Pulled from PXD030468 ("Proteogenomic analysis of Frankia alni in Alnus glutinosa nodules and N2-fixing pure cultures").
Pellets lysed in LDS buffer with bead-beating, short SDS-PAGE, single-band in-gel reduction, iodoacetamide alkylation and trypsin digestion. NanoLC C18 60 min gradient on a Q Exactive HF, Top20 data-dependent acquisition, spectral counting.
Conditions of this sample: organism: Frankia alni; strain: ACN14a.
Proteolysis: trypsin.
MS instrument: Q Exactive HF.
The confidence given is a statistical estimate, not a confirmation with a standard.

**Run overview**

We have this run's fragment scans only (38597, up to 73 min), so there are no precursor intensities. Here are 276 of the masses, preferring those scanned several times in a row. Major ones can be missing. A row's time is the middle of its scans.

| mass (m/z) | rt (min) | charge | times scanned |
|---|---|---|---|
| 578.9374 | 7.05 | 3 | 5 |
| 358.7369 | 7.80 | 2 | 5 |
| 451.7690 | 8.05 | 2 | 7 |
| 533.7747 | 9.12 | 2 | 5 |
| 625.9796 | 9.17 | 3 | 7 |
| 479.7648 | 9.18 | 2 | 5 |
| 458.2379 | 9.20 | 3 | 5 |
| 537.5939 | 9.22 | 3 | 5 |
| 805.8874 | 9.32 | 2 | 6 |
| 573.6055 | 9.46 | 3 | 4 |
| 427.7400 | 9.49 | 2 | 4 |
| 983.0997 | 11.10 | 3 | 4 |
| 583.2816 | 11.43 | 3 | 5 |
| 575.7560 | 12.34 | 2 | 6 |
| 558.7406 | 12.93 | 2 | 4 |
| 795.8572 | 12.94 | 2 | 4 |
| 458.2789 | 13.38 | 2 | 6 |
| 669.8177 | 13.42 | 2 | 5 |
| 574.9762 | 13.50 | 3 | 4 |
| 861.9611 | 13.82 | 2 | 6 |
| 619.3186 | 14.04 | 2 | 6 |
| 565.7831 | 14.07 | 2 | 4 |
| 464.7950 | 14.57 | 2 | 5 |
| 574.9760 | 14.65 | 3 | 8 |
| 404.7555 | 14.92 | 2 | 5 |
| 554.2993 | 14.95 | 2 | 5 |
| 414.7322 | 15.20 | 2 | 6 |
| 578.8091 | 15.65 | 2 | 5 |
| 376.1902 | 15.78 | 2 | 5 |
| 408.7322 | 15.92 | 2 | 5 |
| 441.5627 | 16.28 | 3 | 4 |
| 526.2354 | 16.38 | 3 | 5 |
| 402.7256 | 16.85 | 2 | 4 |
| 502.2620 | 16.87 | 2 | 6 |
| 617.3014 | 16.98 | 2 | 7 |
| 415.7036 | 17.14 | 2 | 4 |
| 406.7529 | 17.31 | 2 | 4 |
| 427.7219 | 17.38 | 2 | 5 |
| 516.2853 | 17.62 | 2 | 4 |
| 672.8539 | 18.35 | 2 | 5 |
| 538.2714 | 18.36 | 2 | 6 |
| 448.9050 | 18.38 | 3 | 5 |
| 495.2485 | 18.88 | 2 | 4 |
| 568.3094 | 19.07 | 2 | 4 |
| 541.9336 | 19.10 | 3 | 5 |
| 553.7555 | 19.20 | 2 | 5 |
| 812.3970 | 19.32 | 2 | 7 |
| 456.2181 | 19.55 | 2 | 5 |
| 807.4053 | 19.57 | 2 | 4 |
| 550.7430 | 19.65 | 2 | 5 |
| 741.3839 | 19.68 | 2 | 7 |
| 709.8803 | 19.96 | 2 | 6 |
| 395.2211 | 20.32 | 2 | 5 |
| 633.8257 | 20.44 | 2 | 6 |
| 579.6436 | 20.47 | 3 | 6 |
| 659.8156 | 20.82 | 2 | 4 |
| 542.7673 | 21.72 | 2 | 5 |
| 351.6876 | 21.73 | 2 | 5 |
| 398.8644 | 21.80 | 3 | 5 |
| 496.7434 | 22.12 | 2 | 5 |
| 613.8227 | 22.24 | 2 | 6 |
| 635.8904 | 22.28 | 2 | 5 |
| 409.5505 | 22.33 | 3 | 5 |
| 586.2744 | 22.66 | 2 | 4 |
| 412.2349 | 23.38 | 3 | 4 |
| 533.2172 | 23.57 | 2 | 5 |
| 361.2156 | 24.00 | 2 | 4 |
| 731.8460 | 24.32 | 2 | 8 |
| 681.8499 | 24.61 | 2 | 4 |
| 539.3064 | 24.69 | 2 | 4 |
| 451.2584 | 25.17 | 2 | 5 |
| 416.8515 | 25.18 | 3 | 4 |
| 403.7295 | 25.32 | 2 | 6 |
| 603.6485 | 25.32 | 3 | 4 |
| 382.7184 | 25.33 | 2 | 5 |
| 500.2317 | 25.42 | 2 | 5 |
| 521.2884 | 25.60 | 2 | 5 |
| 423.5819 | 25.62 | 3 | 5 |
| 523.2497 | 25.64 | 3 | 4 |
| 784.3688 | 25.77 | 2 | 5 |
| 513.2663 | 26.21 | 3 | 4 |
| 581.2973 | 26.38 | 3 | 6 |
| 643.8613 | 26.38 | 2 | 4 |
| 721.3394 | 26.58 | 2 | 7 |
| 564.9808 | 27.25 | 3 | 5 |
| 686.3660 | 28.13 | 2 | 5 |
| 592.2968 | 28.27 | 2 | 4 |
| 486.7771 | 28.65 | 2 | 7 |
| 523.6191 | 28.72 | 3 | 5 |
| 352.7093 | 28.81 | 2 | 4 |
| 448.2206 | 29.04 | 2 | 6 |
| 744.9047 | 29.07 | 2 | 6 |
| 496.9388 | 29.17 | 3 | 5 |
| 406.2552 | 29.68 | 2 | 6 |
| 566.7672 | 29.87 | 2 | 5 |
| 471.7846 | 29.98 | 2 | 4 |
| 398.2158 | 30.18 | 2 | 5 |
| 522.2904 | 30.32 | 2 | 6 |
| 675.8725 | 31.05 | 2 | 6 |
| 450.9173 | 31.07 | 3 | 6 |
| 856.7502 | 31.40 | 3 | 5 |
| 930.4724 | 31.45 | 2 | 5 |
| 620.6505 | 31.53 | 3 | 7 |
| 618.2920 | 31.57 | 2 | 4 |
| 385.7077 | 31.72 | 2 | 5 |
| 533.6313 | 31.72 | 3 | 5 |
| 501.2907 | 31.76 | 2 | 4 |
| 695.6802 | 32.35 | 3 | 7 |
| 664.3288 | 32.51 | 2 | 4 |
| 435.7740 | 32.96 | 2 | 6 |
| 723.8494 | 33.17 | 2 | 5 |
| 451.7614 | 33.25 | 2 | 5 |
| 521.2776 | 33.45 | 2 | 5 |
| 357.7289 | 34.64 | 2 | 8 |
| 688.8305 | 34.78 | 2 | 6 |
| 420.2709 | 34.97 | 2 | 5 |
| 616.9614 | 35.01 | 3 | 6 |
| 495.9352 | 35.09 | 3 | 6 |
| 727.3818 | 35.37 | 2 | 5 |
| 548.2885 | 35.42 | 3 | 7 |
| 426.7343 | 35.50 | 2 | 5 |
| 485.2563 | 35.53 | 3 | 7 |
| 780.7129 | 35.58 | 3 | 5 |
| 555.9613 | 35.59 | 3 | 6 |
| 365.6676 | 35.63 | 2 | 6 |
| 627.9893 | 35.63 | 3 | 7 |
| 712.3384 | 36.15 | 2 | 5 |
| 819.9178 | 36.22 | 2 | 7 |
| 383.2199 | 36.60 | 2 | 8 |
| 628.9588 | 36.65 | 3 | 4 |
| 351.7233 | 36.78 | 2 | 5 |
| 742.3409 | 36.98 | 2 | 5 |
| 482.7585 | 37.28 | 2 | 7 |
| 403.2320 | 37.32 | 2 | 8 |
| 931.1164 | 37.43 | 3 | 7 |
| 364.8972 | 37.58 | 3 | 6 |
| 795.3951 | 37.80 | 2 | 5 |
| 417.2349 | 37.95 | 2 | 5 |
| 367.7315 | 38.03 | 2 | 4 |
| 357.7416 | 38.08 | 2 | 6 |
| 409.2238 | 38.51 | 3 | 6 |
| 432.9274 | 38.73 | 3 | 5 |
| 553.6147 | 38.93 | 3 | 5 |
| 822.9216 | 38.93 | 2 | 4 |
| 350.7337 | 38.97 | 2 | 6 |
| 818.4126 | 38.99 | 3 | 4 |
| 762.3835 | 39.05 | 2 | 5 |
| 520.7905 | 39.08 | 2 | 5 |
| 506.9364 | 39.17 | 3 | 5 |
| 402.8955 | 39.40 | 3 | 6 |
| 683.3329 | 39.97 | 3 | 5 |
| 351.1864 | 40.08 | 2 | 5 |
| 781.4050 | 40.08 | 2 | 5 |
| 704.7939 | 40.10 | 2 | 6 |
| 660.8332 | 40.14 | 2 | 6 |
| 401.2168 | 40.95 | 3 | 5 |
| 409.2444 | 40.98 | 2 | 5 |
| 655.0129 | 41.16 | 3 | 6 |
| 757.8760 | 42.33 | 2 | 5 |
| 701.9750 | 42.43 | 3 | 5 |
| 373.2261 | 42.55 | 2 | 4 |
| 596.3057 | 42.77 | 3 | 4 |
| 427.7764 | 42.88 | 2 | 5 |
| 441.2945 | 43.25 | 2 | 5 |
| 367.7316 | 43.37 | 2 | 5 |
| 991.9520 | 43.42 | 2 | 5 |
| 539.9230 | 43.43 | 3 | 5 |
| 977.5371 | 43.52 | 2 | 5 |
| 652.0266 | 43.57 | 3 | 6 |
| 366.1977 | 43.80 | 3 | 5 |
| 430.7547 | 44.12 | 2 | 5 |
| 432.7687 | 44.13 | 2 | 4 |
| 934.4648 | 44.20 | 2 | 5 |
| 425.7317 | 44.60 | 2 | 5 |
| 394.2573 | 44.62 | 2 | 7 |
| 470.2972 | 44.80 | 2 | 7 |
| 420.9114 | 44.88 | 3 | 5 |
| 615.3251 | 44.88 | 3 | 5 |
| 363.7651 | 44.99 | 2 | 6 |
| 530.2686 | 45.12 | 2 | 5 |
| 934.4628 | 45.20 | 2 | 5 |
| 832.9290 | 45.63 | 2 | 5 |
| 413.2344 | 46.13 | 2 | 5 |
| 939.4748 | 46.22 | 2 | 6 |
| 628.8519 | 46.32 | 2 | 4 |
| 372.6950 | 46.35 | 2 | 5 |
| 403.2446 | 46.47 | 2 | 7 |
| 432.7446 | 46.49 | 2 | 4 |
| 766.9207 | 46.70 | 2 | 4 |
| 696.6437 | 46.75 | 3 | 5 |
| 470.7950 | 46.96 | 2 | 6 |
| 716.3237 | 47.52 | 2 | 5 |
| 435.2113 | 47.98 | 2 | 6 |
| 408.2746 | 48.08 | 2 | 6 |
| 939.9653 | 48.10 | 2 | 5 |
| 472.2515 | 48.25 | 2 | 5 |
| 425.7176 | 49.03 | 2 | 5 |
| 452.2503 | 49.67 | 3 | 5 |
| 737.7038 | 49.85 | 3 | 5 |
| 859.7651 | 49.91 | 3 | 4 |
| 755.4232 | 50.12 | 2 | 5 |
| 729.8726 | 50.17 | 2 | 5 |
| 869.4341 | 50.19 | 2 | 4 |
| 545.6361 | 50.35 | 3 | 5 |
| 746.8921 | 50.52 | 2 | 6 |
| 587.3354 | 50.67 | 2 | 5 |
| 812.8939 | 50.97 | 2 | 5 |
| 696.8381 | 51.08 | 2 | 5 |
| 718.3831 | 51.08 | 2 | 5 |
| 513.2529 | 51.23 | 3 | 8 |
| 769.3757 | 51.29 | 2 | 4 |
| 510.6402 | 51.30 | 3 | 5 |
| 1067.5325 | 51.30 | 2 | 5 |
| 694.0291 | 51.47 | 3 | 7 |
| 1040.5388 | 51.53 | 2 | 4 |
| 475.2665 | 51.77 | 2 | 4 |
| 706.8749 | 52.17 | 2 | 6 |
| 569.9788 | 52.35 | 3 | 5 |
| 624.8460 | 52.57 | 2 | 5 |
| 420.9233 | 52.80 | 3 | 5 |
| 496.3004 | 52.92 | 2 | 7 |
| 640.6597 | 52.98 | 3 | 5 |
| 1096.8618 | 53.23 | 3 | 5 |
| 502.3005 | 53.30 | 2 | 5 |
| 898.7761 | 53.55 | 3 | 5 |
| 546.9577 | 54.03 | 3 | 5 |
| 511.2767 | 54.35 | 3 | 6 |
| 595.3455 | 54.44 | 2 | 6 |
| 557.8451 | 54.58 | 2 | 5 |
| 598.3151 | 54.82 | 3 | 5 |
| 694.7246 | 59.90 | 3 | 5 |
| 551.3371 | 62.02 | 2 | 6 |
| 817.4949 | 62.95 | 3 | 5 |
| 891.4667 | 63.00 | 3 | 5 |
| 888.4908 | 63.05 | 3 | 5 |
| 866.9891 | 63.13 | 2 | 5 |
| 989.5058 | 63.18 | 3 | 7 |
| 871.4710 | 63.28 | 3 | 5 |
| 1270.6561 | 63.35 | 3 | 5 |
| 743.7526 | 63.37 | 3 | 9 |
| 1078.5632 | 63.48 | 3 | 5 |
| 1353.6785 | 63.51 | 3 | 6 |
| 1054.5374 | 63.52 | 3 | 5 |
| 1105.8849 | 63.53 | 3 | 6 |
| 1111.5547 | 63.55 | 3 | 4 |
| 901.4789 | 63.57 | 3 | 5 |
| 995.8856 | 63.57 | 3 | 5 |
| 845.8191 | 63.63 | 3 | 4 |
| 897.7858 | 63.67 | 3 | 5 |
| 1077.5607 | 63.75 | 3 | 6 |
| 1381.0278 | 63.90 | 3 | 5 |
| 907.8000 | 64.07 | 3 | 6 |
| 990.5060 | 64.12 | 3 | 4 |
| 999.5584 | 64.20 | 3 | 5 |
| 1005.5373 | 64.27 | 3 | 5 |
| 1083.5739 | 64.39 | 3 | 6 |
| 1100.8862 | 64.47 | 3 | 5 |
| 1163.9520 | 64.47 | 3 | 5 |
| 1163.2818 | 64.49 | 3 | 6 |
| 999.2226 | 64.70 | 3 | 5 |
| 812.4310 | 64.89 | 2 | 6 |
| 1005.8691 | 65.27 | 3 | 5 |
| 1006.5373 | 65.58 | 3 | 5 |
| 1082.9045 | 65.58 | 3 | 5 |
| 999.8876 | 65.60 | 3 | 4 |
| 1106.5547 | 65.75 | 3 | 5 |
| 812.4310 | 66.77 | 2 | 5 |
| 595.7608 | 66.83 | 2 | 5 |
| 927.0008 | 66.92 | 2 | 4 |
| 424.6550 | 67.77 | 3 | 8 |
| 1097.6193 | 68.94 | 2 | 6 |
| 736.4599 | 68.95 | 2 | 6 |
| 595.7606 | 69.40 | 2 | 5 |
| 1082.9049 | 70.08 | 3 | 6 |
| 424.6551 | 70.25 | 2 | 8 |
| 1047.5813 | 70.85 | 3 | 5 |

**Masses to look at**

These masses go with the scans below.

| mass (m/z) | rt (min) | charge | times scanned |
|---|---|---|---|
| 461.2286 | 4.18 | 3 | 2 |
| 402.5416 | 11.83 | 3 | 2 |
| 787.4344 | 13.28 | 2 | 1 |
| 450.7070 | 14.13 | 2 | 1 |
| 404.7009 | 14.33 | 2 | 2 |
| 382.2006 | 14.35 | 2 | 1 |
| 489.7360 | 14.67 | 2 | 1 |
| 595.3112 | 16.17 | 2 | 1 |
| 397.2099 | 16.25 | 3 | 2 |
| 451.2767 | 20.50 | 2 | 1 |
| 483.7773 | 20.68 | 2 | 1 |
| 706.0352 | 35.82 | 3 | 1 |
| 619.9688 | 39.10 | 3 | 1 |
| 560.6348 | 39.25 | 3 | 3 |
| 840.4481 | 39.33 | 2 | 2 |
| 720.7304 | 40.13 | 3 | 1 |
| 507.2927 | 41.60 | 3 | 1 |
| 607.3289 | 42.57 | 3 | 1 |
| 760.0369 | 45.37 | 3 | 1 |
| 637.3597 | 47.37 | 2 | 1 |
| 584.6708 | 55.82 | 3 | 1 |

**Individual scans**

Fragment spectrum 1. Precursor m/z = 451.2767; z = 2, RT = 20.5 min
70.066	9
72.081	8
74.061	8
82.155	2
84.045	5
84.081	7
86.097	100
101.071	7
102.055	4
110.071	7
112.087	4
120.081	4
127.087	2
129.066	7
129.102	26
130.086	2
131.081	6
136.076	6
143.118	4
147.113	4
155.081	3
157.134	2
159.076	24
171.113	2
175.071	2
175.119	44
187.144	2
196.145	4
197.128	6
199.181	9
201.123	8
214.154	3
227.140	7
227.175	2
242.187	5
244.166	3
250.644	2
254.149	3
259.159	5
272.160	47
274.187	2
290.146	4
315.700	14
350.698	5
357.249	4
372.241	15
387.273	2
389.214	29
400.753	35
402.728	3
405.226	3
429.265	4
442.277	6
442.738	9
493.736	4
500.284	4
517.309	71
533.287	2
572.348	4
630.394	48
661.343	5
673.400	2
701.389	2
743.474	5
Peptide call: TGLIKVDR
Match probability: 99%
Assignments: 72.081 [immonium V], 74.061 [a1], 84.081 [immonium K-NH3], 86.097 [immonium L/I], 112.087 [immonium R-NH3], 131.081 [a2], 143.118 [internal-GL-CO], 159.076 [b2], 171.113 [internal-GL], 175.119 [y1], 199.181 [internal-LI-CO], 227.175 [internal-LI], 242.187 [internal-IK], 244.166 [a3], 250.644 [y4-NH3²⁺], 254.149 [b3-H2O], 259.159 [y4²⁺], 272.160 [b3], 290.146 [y2], 315.700 [y5²⁺], 372.241 [y6²⁺], 389.214 [y3], 400.753 [y7²⁺], 500.284 [y4-NH3], 517.309 [y4], 630.394 [y5], 743.474 [y6]

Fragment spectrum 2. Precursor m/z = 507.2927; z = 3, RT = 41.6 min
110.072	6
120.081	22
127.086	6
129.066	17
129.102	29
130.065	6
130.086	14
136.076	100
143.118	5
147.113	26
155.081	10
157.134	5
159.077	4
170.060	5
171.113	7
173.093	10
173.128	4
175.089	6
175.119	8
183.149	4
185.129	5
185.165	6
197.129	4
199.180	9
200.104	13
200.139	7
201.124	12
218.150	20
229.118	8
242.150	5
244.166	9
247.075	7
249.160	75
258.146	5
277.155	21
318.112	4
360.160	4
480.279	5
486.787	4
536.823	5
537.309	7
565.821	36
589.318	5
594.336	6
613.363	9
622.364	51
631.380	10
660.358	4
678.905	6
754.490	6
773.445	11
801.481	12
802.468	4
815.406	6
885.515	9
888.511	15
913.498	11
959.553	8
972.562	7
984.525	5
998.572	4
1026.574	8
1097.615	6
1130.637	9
Peptide call: YLLGTSMARPVIAK
Match probability: 99%
Assignments: 129.102 [y1-H2O], 130.086 [y1-NH3], 136.076 [immonium Y], 143.118 [internal-LG-CO], 147.113 [y1], 157.134 [internal-IA-CO], 159.077 [internal-GT], 171.113 [internal-LG], 185.129 [internal-IA], 197.129 [internal-PV], 200.139 [y2-H2O], 201.124 [y2-NH3], 218.150 [y2], 249.160 [a2], 277.155 [b2], 486.787 [y9²⁺], 537.309 [y10²⁺], 565.821 [y11²⁺], 613.363 [y12-H2O²⁺], 622.364 [y12²⁺], 678.905 [y13²⁺], 754.490 [y7], 972.562 [y9], 1130.637 [y11]

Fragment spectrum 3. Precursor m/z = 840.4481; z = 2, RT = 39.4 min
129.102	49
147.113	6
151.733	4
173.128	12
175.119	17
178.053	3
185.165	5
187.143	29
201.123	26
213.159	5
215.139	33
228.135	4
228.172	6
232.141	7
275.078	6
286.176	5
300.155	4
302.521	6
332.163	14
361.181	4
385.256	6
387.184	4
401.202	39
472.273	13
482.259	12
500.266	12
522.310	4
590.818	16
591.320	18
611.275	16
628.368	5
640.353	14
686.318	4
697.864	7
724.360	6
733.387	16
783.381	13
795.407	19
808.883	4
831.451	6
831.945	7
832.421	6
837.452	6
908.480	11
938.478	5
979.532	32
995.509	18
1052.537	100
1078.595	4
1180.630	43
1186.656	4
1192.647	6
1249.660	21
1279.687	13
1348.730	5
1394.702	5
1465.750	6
Peptide call: TLADVKGGTLISYEGR
Match probability: 99%
Assignments: 175.119 [y1], 187.143 [a2], 215.139 [b2], 228.172 [internal-VK], 232.141 [y2], 286.176 [b3], 300.155 [internal-LAD], 361.181 [y3], 401.202 [b4], 472.273 [a5], 482.259 [b5-H2O], 500.266 [b5], 590.818 [y11²⁺], 591.320 [y11²⁺ isotope], 611.275 [y5], 628.368 [b6], 640.353 [y12²⁺], 697.864 [y13²⁺], 724.360 [y6], 733.387 [y14²⁺], 831.451 [prec-H2O²⁺], 831.945 [prec-NH3²⁺], 837.452 [y7], 938.478 [y8], 995.509 [y9], 1052.537 [y10], 1180.630 [y11], 1279.687 [y12], 1394.702 [y13], 1465.750 [y14]
Another precursor seems to contribute: TVMVGNVALGSEHPIR (2+), giving 201.123 [b2], 332.163 [b3], 385.256 [y3], 522.310 [y4], 795.407 [y7], 979.532 [y9], 1078.595 [y10], 1192.647 [y11], 1249.660 [y12], 1348.730 [y13]

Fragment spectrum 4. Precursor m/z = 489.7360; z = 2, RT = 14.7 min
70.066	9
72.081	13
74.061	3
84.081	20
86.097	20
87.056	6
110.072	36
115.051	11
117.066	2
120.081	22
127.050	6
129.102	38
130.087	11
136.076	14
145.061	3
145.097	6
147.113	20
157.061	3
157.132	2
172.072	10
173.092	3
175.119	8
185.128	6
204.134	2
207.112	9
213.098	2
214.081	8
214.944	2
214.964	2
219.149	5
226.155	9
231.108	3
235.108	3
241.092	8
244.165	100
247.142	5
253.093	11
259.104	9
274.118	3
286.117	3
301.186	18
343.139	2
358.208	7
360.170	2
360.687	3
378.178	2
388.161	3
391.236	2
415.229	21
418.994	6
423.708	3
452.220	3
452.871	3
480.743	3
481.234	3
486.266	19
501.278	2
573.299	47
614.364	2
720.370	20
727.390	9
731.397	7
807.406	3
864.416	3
Peptide call: GGGSFSAGGPGK
Match probability: 99%
Assignments: 70.066 [immonium P], 84.081 [immonium K-NH3], 87.056 [a2], 115.051 [b2], 120.081 [immonium F], 129.102 [y1-H2O], 130.087 [y1-NH3], 147.113 [y1], 172.072 [b3], 204.134 [y2], 231.108 [a4], 241.092 [b4-H2O], 259.104 [b4], 301.186 [y3], 358.208 [y4], 360.687 [y8²⁺], 388.161 [b5-H2O], 415.229 [y5], 423.708 [y10-H2O²⁺], 452.220 [y11-H2O²⁺], 486.266 [y6], 573.299 [y7], 720.370 [y8], 807.406 [y9], 864.416 [y10]

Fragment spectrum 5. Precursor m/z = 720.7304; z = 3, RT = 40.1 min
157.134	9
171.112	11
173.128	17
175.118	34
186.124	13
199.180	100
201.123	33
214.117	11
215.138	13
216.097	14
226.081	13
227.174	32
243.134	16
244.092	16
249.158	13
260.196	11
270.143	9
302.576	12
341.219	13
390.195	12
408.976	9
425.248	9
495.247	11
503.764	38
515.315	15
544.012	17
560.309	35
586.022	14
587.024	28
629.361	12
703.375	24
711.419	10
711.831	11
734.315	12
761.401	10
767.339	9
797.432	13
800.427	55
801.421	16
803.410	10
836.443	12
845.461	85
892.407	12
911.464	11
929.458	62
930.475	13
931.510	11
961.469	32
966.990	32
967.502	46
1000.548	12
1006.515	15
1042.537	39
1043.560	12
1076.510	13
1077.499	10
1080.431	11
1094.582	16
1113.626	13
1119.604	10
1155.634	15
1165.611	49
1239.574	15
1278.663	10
Peptide call: IINEPTAAAIAYGLDKKGGEK isolated at M+1
Match probability: 90%
Assignments: 199.180 [a2], 214.117 [internal-AAA], 226.081 [internal-GGE-H2O], 227.174 [b2], 244.092 [internal-GGE], 270.143 [internal-PTA], 341.219 [b3], 390.195 [y4], 629.361 [y6-NH3], 761.401 [y7], 836.443 [y17-H2O²⁺], 845.461 [y17²⁺], 931.510 [y9], 966.990 [y19²⁺], 1094.582 [y10], 1165.611 [y11]

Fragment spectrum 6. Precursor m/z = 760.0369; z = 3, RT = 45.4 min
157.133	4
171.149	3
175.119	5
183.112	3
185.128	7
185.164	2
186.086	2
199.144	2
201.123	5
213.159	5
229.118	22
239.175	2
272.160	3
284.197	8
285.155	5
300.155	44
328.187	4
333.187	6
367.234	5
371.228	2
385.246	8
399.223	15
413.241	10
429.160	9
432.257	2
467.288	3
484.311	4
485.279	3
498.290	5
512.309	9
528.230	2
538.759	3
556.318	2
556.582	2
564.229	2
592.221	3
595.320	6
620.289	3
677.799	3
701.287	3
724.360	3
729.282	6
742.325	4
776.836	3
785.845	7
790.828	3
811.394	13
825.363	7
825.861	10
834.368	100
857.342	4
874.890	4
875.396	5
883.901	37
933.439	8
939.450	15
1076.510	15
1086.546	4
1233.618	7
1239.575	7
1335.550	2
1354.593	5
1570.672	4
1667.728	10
Peptide call: LDALVVPSEDYHQSEYVSAR
Match probability: 99%
Assignments: 157.133 [internal-AL-CO], 171.149 [internal-VV-CO], 175.119 [y1], 185.128 [internal-AL], 185.164 [internal-LV-CO], 199.144 [internal-VV], 201.123 [a2], 213.159 [internal-LV], 229.118 [b2], 272.160 [a3], 284.197 [internal-ALV], 300.155 [b3], 333.187 [y3], 385.246 [a4], 399.223 [internal-DALV], 413.241 [b4], 429.160 [internal-PSED], 432.257 [y4], 484.311 [a5], 512.309 [b5], 538.759 [y9²⁺], 592.221 [internal-PSEDY], 595.320 [y5], 620.289 [y10²⁺], 677.799 [y11²⁺], 724.360 [y6], 729.282 [internal-PSEDYH], 742.325 [y12²⁺], 776.836 [y13-H2O²⁺], 785.845 [y13²⁺], 811.394 [y7], 825.363 [y14-H2O²⁺], 825.861 [y14-NH3²⁺], 834.368 [y14²⁺], 874.890 [y15-H2O²⁺], 875.396 [y15-NH3²⁺], 883.901 [y15²⁺], 933.439 [y16²⁺], 939.450 [y8], 1076.510 [y9], 1239.575 [y10], 1354.593 [y11], 1570.672 [y13], 1667.728 [y14]

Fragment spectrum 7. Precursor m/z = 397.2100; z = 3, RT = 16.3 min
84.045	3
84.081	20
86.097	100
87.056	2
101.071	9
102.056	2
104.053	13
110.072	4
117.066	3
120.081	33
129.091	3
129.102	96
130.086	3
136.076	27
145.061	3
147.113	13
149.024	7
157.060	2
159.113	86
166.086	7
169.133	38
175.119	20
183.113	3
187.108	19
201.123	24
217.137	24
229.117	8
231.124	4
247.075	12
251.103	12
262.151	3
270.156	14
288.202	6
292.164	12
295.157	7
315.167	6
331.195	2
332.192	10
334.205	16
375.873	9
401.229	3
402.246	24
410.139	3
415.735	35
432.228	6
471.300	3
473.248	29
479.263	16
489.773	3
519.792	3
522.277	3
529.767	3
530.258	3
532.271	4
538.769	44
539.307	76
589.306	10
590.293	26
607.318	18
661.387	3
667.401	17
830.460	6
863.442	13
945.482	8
Peptide call: IMDYKHNIR
Match probability: 99%
Assignments: 84.081 [immonium K-NH3], 86.097 [immonium L/I], 87.056 [immonium N], 104.053 [immonium M], 110.072 [immonium H], 136.076 [immonium Y], 175.119 [y1], 217.137 [a2], 247.075 [internal-MD], 270.156 [y4²⁺], 288.202 [y2], 292.164 [internal-YK], 334.205 [y5²⁺], 402.246 [y3], 410.139 [internal-MDY], 415.735 [y6²⁺], 473.248 [y7²⁺], 522.277 [y4-NH3], 529.767 [y8-H2O²⁺], 530.258 [y8-NH3²⁺], 538.769 [y8²⁺], 539.307 [y4], 667.401 [y5], 830.460 [y6], 945.482 [y7]

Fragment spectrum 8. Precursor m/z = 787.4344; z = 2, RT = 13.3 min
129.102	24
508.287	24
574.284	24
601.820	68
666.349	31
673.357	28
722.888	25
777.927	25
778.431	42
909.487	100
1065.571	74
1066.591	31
Peptide call: KLEHGVHVVSGTPGR isolated at M+1
Match probability: 99%
Assignments: 508.287 [b4], 574.284 [y6], 601.820 [y12²⁺], 666.349 [y13²⁺], 673.357 [y7], 722.888 [y14²⁺], 777.927 [prec-H2O²⁺], 778.431 [prec-NH3²⁺], 909.487 [y9], 1065.571 [y11]

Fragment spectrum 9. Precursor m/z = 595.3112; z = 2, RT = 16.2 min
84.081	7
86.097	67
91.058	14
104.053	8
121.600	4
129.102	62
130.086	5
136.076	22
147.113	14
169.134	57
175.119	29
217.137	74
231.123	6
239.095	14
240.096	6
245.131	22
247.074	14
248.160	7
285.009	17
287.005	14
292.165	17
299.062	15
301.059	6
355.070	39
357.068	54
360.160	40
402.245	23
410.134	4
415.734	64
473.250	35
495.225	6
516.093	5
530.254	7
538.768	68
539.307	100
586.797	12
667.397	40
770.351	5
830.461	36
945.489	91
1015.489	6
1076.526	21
Same neutral mass as scan 7, at another charge and at about the same time. Recurring here: that scan's y3, y4, y5, y6, y6²⁺, y7, y7²⁺ and y8²⁺.
Peptide call: IMDYKHNIR
Match probability: 99%
Assignments: 84.081 [immonium K-NH3], 86.097 [immonium L/I], 104.053 [immonium M], 136.076 [immonium Y], 175.119 [y1], 217.137 [a2], 245.131 [b2], 247.074 [internal-MD], 292.165 [internal-YK], 360.160 [b3], 402.245 [y3], 410.134 [internal-MDY], 415.734 [y6²⁺], 473.250 [y7²⁺], 530.254 [y8-NH3²⁺], 538.768 [y8²⁺], 539.307 [y4], 586.797 [prec-NH3²⁺], 667.397 [y5], 830.461 [y6], 945.489 [y7], 1076.526 [y8]

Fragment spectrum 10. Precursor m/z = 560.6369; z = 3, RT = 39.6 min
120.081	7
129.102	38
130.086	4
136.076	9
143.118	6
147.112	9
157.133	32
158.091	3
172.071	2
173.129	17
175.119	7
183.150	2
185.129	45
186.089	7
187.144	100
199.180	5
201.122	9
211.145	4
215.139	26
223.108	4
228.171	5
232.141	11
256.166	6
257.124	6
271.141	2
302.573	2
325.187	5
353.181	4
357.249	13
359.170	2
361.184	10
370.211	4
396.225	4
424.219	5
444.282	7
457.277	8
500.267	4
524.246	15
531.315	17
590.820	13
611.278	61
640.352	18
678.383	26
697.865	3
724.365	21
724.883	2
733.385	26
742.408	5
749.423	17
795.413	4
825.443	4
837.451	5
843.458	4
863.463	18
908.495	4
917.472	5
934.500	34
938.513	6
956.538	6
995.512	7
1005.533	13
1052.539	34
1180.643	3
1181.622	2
The same neutral mass as scan 3, in a different charge state and at about the same time. The peaks in common include that scan's y7, y9, y10, y11, y11²⁺, y12²⁺, y13²⁺ and y14²⁺.
Peptide call: TLADVKGGTLISYEGR
Match probability: 99%
Assignments: 136.076 [immonium Y], 157.133 [internal-LA-CO], 158.091 [y1-NH3], 173.129 [internal-IS-CO], 175.119 [y1], 185.129 [internal-LA], 187.144 [a2], 201.122 [internal-IS], 215.139 [b2], 228.171 [internal-VK], 232.141 [y2], 361.184 [y3], 500.267 [b5], 524.246 [y4], 590.820 [y11²⁺], 611.278 [y5], 640.352 [y12²⁺], 697.865 [y13²⁺], 724.365 [y6], 724.883 [b14²⁺], 733.385 [y14²⁺], 742.408 [b8], 825.443 [b9-H2O], 837.451 [y7], 843.458 [b9], 956.538 [b10], 995.512 [y9], 1052.539 [y10], 1180.643 [y11]

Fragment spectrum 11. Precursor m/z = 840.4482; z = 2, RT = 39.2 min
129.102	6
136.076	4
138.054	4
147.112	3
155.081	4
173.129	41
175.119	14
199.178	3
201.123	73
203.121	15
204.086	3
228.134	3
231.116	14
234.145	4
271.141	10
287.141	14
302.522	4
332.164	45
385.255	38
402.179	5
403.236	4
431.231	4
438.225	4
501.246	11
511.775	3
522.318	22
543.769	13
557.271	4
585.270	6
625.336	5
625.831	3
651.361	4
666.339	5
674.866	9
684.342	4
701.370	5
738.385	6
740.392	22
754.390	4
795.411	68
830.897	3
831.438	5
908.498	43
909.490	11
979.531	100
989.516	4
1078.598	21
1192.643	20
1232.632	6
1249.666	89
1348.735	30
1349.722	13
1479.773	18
Peptide call: TVMVGNVALGSEHPIR
Match probability: 50%
Close rivals: TVMVGNVAIGSEHPIR (50%)
The sequence fits with Ile and with Leu.
Assignments, assuming the first: 173.129 [a2], 175.119 [y1], 201.123 [b2], 203.121 [internal-VM-CO], 231.116 [internal-VM], 271.141 [internal-VGN], 332.164 [b3], 385.255 [y3], 402.179 [internal-MVGN], 403.236 [a4], 431.231 [b4], 522.318 [y4], 585.270 [b6-NH3], 625.336 [y12²⁺], 651.361 [y5], 674.866 [y13²⁺], 684.342 [b7-NH3], 701.370 [b7], 738.385 [y6], 740.392 [y14²⁺], 754.390 [b8-H2O], 795.411 [y7], 831.438 [prec-H2O²⁺], 908.498 [y8], 979.531 [y9], 1078.598 [y10], 1192.643 [y11], 1232.632 [y12-NH3], 1249.666 [y12], 1348.735 [y13], 1479.773 [y14]

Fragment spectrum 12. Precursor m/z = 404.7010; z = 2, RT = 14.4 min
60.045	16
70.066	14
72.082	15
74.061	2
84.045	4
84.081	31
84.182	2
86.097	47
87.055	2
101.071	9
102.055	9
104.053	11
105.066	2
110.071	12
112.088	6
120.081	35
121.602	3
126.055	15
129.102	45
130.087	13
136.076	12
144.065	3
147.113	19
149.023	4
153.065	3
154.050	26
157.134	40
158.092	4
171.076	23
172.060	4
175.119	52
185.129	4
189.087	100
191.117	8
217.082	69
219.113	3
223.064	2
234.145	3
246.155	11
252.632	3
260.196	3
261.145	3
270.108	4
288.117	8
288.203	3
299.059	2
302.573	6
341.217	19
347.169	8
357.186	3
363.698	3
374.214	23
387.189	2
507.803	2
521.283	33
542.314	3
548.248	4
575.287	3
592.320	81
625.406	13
Peptide call: SEAFQAR
Match probability: 70%
Close rivals: another sequence or form (30%)
Assignments: 60.045 [a1], 84.045 [immonium E-H2O], 101.071 [immonium Q], 102.055 [immonium E], 112.088 [immonium R-NH3], 120.081 [immonium F], 158.092 [y1-NH3], 175.119 [y1], 189.087 [a2], 191.117 [internal-AF-CO], 217.082 [b2], 219.113 [internal-AF], 246.155 [y2], 252.632 [y4-NH3²⁺], 261.145 [y4²⁺], 270.108 [b3-H2O], 288.117 [b3], 347.169 [internal-AFQ], 357.186 [y3-NH3], 374.214 [y3], 521.283 [y4], 592.320 [y5]

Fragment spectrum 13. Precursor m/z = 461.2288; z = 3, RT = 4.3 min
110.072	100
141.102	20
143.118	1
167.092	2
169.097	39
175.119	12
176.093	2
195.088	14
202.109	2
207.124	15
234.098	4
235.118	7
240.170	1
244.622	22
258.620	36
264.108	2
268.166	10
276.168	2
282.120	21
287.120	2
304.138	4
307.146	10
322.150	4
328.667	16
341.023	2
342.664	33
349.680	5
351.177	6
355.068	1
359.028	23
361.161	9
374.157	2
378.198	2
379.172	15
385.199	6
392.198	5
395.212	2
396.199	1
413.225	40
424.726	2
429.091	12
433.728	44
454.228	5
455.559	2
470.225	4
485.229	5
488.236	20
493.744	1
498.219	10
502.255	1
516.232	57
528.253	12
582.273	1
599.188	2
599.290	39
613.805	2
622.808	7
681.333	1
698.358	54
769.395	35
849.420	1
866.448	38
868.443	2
Peptide call: unidentified

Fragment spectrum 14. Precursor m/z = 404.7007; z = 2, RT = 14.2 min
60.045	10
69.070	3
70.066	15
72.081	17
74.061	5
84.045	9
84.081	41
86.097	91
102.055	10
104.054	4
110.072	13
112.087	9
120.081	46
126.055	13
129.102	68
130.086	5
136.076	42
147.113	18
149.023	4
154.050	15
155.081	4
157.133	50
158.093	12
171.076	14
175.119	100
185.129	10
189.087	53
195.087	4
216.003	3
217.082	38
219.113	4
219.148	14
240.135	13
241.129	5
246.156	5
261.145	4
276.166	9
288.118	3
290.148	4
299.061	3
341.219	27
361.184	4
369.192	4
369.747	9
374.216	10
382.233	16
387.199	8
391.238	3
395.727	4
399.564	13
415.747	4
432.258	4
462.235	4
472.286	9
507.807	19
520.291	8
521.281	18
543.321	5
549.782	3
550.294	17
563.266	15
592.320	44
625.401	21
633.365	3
Peptide call: SEAFQAR
Match probability: 90%
Assignments: 60.045 [a1], 84.045 [immonium E-H2O], 102.055 [immonium E], 112.087 [immonium R-NH3], 120.081 [immonium F], 158.093 [y1-NH3], 175.119 [y1], 189.087 [a2], 217.082 [b2], 246.156 [y2], 261.145 [y4²⁺], 288.118 [b3], 361.184 [y6²⁺], 374.216 [y3], 521.281 [y4], 592.320 [y5]

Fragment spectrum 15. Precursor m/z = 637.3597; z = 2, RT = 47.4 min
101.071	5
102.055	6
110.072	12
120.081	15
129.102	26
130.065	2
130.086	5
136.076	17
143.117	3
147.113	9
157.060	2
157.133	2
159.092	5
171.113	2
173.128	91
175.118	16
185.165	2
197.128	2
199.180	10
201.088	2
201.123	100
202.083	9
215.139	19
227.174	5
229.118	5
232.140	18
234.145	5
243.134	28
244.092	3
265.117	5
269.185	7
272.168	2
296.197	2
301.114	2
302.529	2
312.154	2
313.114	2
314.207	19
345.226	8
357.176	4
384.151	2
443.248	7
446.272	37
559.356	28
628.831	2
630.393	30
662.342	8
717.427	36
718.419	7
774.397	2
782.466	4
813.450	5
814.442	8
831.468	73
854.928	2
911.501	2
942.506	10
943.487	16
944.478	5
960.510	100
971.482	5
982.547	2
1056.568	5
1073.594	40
Peptide call: SLLENSAITLGR
Match probability: 50%
Close rivals: SLIENSAITLGR (50%)
The sequence fits with Ile and with Leu.
Assignments, assuming the first: 102.055 [immonium E], 143.117 [internal-LG-CO], 171.113 [internal-LG], 173.128 [a2], 175.118 [y1], 197.128 [internal-IT-H2O], 199.180 [internal-LL-CO], 201.123 [b2], 202.083 [internal-NS], 215.139 [internal-IT], 227.174 [internal-LL], 232.140 [y2], 243.134 [internal-LE], 244.092 [internal-EN], 296.197 [b3-H2O], 314.207 [b3], 345.226 [y3], 357.176 [internal-LEN], 443.248 [b4], 446.272 [y4], 559.356 [y5], 630.393 [y6], 717.427 [y7], 813.450 [y8-H2O], 814.442 [y8-NH3], 831.468 [y8], 942.506 [y9-H2O], 943.487 [y9-NH3], 960.510 [y9], 1056.568 [y10-NH3], 1073.594 [y10]

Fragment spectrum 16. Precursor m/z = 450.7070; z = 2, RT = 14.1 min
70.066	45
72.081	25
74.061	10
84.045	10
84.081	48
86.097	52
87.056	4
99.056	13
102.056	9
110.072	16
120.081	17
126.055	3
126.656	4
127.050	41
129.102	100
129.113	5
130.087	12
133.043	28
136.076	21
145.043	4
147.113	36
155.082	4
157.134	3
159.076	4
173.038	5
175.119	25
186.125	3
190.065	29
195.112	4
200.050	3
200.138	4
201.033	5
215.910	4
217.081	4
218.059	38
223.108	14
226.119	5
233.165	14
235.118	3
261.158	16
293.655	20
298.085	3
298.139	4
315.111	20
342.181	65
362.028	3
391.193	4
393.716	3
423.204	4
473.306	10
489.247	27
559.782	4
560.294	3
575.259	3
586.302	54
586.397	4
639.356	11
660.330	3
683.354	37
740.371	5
Peptide call: C[Carbamidomethyl]GPPPMNK
Match probability: 99%
Assignments: 70.066 [immonium P], 84.081 [immonium K-NH3], 87.056 [immonium N], 129.102 [y1-H2O], 130.087 [y1-NH3], 133.043 [a1], 147.113 [y1], 155.082 [internal-GP], 190.065 [a2], 195.112 [internal-PP], 200.050 [b2-H2O], 218.059 [b2], 261.158 [y2], 293.655 [y5²⁺], 315.111 [b3], 342.181 [y6²⁺], 423.204 [internal-PPPM], 489.247 [y4], 586.302 [y5], 683.354 [y6], 740.371 [y7]

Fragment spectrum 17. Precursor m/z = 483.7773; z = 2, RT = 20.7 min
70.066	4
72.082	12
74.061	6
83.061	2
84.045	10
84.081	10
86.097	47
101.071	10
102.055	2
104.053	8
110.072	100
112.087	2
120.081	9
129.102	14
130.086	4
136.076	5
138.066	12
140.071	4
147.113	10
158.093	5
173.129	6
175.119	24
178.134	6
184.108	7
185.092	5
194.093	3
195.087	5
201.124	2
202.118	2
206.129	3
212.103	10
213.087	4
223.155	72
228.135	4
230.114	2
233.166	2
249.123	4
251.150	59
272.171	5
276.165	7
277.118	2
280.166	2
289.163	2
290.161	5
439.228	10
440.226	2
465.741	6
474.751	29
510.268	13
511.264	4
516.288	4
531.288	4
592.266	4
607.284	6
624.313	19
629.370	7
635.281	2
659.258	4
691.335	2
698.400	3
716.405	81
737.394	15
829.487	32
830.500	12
Peptide call: HLSLQNVR
Match probability: 85%
Close rivals: HLSIQNVR (15%)
The sequence fits with Ile and with Leu.
Assignments, assuming the first: 72.082 [immonium V], 84.045 [immonium Q-NH3], 86.097 [immonium L/I], 101.071 [immonium Q], 110.072 [immonium H], 112.087 [immonium R-NH3], 158.093 [y1-NH3], 173.129 [internal-LS-CO], 175.119 [y1], 201.124 [internal-LS], 223.155 [a2], 251.150 [b2], 290.161 [b5²⁺], 516.288 [y4], 629.370 [y5], 698.400 [y6-H2O], 716.405 [y6], 829.487 [y7]

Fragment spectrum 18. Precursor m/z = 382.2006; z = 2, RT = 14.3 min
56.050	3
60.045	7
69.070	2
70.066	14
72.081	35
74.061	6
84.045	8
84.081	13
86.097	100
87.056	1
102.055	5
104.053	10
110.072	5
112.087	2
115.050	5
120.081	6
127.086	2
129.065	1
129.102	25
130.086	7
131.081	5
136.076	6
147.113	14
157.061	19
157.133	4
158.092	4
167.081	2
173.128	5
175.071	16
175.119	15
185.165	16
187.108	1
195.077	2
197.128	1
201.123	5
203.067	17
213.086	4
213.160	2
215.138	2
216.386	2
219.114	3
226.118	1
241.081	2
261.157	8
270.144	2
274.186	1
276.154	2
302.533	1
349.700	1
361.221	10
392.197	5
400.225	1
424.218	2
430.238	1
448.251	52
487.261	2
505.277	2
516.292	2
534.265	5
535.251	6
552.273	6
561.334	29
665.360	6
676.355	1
Peptide call: SDISSVR
Match probability: 95%
Assignments: 60.045 [a1], 72.081 [immonium V], 86.097 [immonium L/I], 112.087 [immonium R-NH3], 158.092 [y1-NH3], 173.128 [internal-IS-CO], 175.071 [a2], 175.119 [y1], 187.108 [internal-SV], 201.123 [internal-IS], 203.067 [b2], 274.186 [y2], 361.221 [y3], 430.238 [y4-H2O], 448.251 [y4], 561.334 [y5], 676.355 [y6]

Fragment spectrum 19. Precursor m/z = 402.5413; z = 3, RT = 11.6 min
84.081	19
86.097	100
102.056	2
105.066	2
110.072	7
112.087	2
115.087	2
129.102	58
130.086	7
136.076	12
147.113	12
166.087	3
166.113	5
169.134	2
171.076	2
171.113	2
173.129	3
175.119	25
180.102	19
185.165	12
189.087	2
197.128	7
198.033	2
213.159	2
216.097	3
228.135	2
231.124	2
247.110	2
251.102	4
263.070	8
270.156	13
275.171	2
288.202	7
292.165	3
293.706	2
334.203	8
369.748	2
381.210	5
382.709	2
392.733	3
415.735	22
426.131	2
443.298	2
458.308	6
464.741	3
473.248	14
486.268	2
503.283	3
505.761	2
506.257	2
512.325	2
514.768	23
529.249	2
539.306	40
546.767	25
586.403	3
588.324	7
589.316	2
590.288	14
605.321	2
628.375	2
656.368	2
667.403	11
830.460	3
Against scan 7, the neutral mass is about 15.99 Da heavier. The peaks in common include that scan's y2, y4, y4²⁺, y5, y5²⁺, y6, y6²⁺ and y7²⁺. Moved by the same mass, divided by the ion's charge: that scan's y8²⁺ to 546.767.
Peptide call: IM[Oxidation]DYKHNIR
Match probability: 99%
Assignments: 84.081 [immonium K-NH3], 86.097 [immonium L/I], 110.072 [immonium H], 112.087 [immonium R-NH3], 136.076 [immonium Y], 175.119 [y1], 197.128 [b2-CH4SO], 228.135 [internal-NI], 263.070 [internal-M[Oxidation]D], 270.156 [y4²⁺], 288.202 [y2], 292.165 [internal-YK], 334.203 [y5²⁺], 381.210 [prec-CH4SO³⁺], 415.735 [y6²⁺], 426.131 [internal-M[Oxidation]DY], 464.741 [y7-NH3²⁺], 473.248 [y7²⁺], 514.768 [y8-CH4SO²⁺], 539.306 [y4], 546.767 [y8²⁺], 667.403 [y5], 830.460 [y6]

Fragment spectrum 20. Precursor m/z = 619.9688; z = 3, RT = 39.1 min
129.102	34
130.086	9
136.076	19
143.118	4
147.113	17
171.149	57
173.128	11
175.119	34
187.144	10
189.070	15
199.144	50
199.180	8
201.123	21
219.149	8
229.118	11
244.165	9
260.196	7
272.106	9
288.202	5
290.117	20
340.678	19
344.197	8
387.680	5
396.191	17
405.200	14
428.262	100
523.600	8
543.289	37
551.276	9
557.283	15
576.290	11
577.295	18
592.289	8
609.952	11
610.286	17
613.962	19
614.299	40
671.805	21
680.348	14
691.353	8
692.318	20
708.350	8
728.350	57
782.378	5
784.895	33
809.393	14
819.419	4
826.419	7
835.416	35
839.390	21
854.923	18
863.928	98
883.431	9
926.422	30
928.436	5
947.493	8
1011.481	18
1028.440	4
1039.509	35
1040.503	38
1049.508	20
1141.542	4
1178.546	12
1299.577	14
Peptide call: MGTLIDRFDEHDGPVR
Match probability: 65%
Close rivals: MGTLLDRFDEHDGPVR (35%)
The sequence fits with Ile and with Leu.
Assignments, assuming the first: 175.119 [y1], 189.070 [b2], 201.123 [internal-ID-CO], 229.118 [internal-ID], 272.106 [b3-H2O], 290.117 [b3], 340.678 [y6²⁺], 396.191 [y7-H2O²⁺], 405.200 [y7²⁺], 428.262 [y4], 523.600 [y13³⁺], 543.289 [y5], 557.283 [y14³⁺], 576.290 [y15³⁺], 613.962 [prec-H2O³⁺], 614.299 [y10²⁺], 671.805 [y11²⁺], 680.348 [y6], 728.350 [y12²⁺], 784.895 [y13²⁺], 809.393 [y7], 826.419 [y14-H2O²⁺], 835.416 [y14²⁺], 854.923 [y15-H2O²⁺], 863.928 [y15²⁺], 1049.508 [b9], 1178.546 [b10]

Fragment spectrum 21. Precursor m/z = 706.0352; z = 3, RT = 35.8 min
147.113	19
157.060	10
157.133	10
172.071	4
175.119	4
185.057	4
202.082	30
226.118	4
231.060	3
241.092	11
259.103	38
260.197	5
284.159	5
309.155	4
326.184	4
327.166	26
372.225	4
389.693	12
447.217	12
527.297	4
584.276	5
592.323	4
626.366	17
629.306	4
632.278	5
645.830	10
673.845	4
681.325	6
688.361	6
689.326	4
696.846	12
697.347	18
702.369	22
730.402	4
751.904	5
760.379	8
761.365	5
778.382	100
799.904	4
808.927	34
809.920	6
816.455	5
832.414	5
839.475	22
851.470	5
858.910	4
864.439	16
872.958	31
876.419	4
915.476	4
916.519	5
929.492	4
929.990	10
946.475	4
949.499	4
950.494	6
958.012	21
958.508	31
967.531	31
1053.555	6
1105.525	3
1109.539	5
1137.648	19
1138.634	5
Peptide call: SNGIQNVLALRGDPPHGQDK
Match probability: 50%
Close rivals: SNGLQNVLALRGDPPHGQDK (50%)
The sequence fits with Ile and with Leu.
Assignments, assuming the first: 147.113 [y1], 172.071 [internal-NG], 185.057 [b2-NH3], 202.082 [b2], 241.092 [b3-H2O], 259.103 [b3], 389.693 [y7²⁺], 447.217 [y4], 584.276 [y5], 632.278 [internal-PPHGQD], 645.830 [y12²⁺], 681.325 [y6], 702.369 [y13²⁺], 751.904 [y14²⁺], 760.379 [y7-H2O], 761.365 [y7-NH3], 778.382 [y7], 808.927 [y15²⁺], 864.439 [y16-NH3²⁺], 872.958 [y16²⁺], 929.492 [y17²⁺], 949.499 [y18-NH3²⁺], 958.012 [y18²⁺], 958.508 [y18²⁺ isotope]

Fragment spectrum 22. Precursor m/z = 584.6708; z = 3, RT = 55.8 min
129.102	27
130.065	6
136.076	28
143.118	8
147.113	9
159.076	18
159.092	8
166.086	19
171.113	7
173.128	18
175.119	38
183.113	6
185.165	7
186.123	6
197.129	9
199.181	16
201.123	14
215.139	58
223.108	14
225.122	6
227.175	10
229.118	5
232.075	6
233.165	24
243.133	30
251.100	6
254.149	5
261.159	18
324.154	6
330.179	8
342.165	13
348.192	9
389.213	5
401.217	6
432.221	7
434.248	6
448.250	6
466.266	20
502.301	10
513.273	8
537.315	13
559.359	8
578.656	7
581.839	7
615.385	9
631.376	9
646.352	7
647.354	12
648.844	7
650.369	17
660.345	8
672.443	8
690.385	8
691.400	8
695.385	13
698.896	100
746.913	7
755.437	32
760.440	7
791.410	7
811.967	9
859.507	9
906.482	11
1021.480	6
Peptide call: EILPHRFPFLLVDR
Match probability: 99%
Assignments: 175.119 [y1], 199.181 [internal-IL-CO], 215.139 [a2], 225.122 [b2-H2O], 227.175 [internal-IL], 233.165 [internal-FL-CO], 243.133 [b2], 261.159 [internal-FL], 389.213 [y3], 466.266 [y11³⁺], 502.301 [y4], 581.839 [y9²⁺], 615.385 [y5], 650.369 [y10²⁺], 690.385 [y11-NH3²⁺], 698.896 [y11²⁺], 755.437 [y12²⁺], 859.507 [y7]

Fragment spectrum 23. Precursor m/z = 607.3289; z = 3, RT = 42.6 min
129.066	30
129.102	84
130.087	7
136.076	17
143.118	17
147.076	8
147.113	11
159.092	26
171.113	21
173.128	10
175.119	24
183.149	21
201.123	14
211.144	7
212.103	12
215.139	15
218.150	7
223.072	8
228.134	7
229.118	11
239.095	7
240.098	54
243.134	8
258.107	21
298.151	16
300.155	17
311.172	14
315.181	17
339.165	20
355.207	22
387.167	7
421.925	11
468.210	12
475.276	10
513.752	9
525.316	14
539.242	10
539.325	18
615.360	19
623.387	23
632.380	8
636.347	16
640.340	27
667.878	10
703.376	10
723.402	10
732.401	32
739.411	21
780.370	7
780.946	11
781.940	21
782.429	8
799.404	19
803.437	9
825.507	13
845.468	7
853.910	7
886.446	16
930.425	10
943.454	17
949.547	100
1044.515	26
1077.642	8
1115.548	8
Peptide call: EQVEAWKPIVDAVHAK
Match probability: 99%
Assignments: 129.102 [y1-H2O], 130.087 [y1-NH3], 143.118 [internal-AV-CO], 147.113 [y1], 159.092 [immonium W], 171.113 [internal-AV], 183.149 [internal-PI-CO], 201.123 [y2-NH3], 211.144 [internal-PI], 218.150 [y2], 228.134 [internal-QV], 229.118 [internal-VE], 240.098 [b2-H2O], 258.107 [b2], 300.155 [internal-VEA], 315.181 [internal-WK], 339.165 [b3-H2O], 355.207 [y3], 387.167 [internal-EAW], 468.210 [b4-H2O], 475.276 [y9²⁺], 525.316 [y5], 539.242 [b5-H2O], 539.325 [y10²⁺], 640.340 [y6], 667.878 [y12²⁺], 723.402 [y13-H2O²⁺], 732.401 [y13²⁺], 739.411 [y7], 781.940 [y14²⁺], 949.547 [y9], 1077.642 [y10]

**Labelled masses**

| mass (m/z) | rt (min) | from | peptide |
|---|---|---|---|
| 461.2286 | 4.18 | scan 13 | unknown |
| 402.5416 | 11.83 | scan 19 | IM[Oxidation]DYKHNIR |
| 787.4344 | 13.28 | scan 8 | KLEHGVHVVSGTPGR isolated at M+1 |
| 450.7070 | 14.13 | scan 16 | C[Carbamidomethyl]GPPPMNK |
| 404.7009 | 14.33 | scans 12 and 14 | SEAFQAR |
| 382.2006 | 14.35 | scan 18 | SDISSVR |
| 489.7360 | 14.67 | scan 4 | GGGSFSAGGPGK |
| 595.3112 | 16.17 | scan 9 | IMDYKHNIR |
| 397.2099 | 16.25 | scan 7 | IMDYKHNIR |
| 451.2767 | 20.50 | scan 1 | TGLIKVDR |
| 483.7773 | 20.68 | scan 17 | HLSLQNVR |
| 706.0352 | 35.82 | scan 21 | SNGIQNVLALRGDPPHGQDK (I or L uncertain) |
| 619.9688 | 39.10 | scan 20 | MGTLIDRFDEHDGPVR (I or L uncertain) |
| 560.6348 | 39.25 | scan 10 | TLADVKGGTLISYEGR |
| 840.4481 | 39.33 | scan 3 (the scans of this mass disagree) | TLADVKGGTLISYEGR |
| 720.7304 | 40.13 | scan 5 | IINEPTAAAIAYGLDKKGGEK isolated at M+1 |
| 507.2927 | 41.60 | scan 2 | YLLGTSMARPVIAK |
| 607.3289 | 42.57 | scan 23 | EQVEAWKPIVDAVHAK |
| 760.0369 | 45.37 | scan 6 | LDALVVPSEDYHQSEYVSAR |
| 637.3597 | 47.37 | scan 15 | SLLENSAITLGR (I or L uncertain) |
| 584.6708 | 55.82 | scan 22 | EILPHRFPFLLVDR |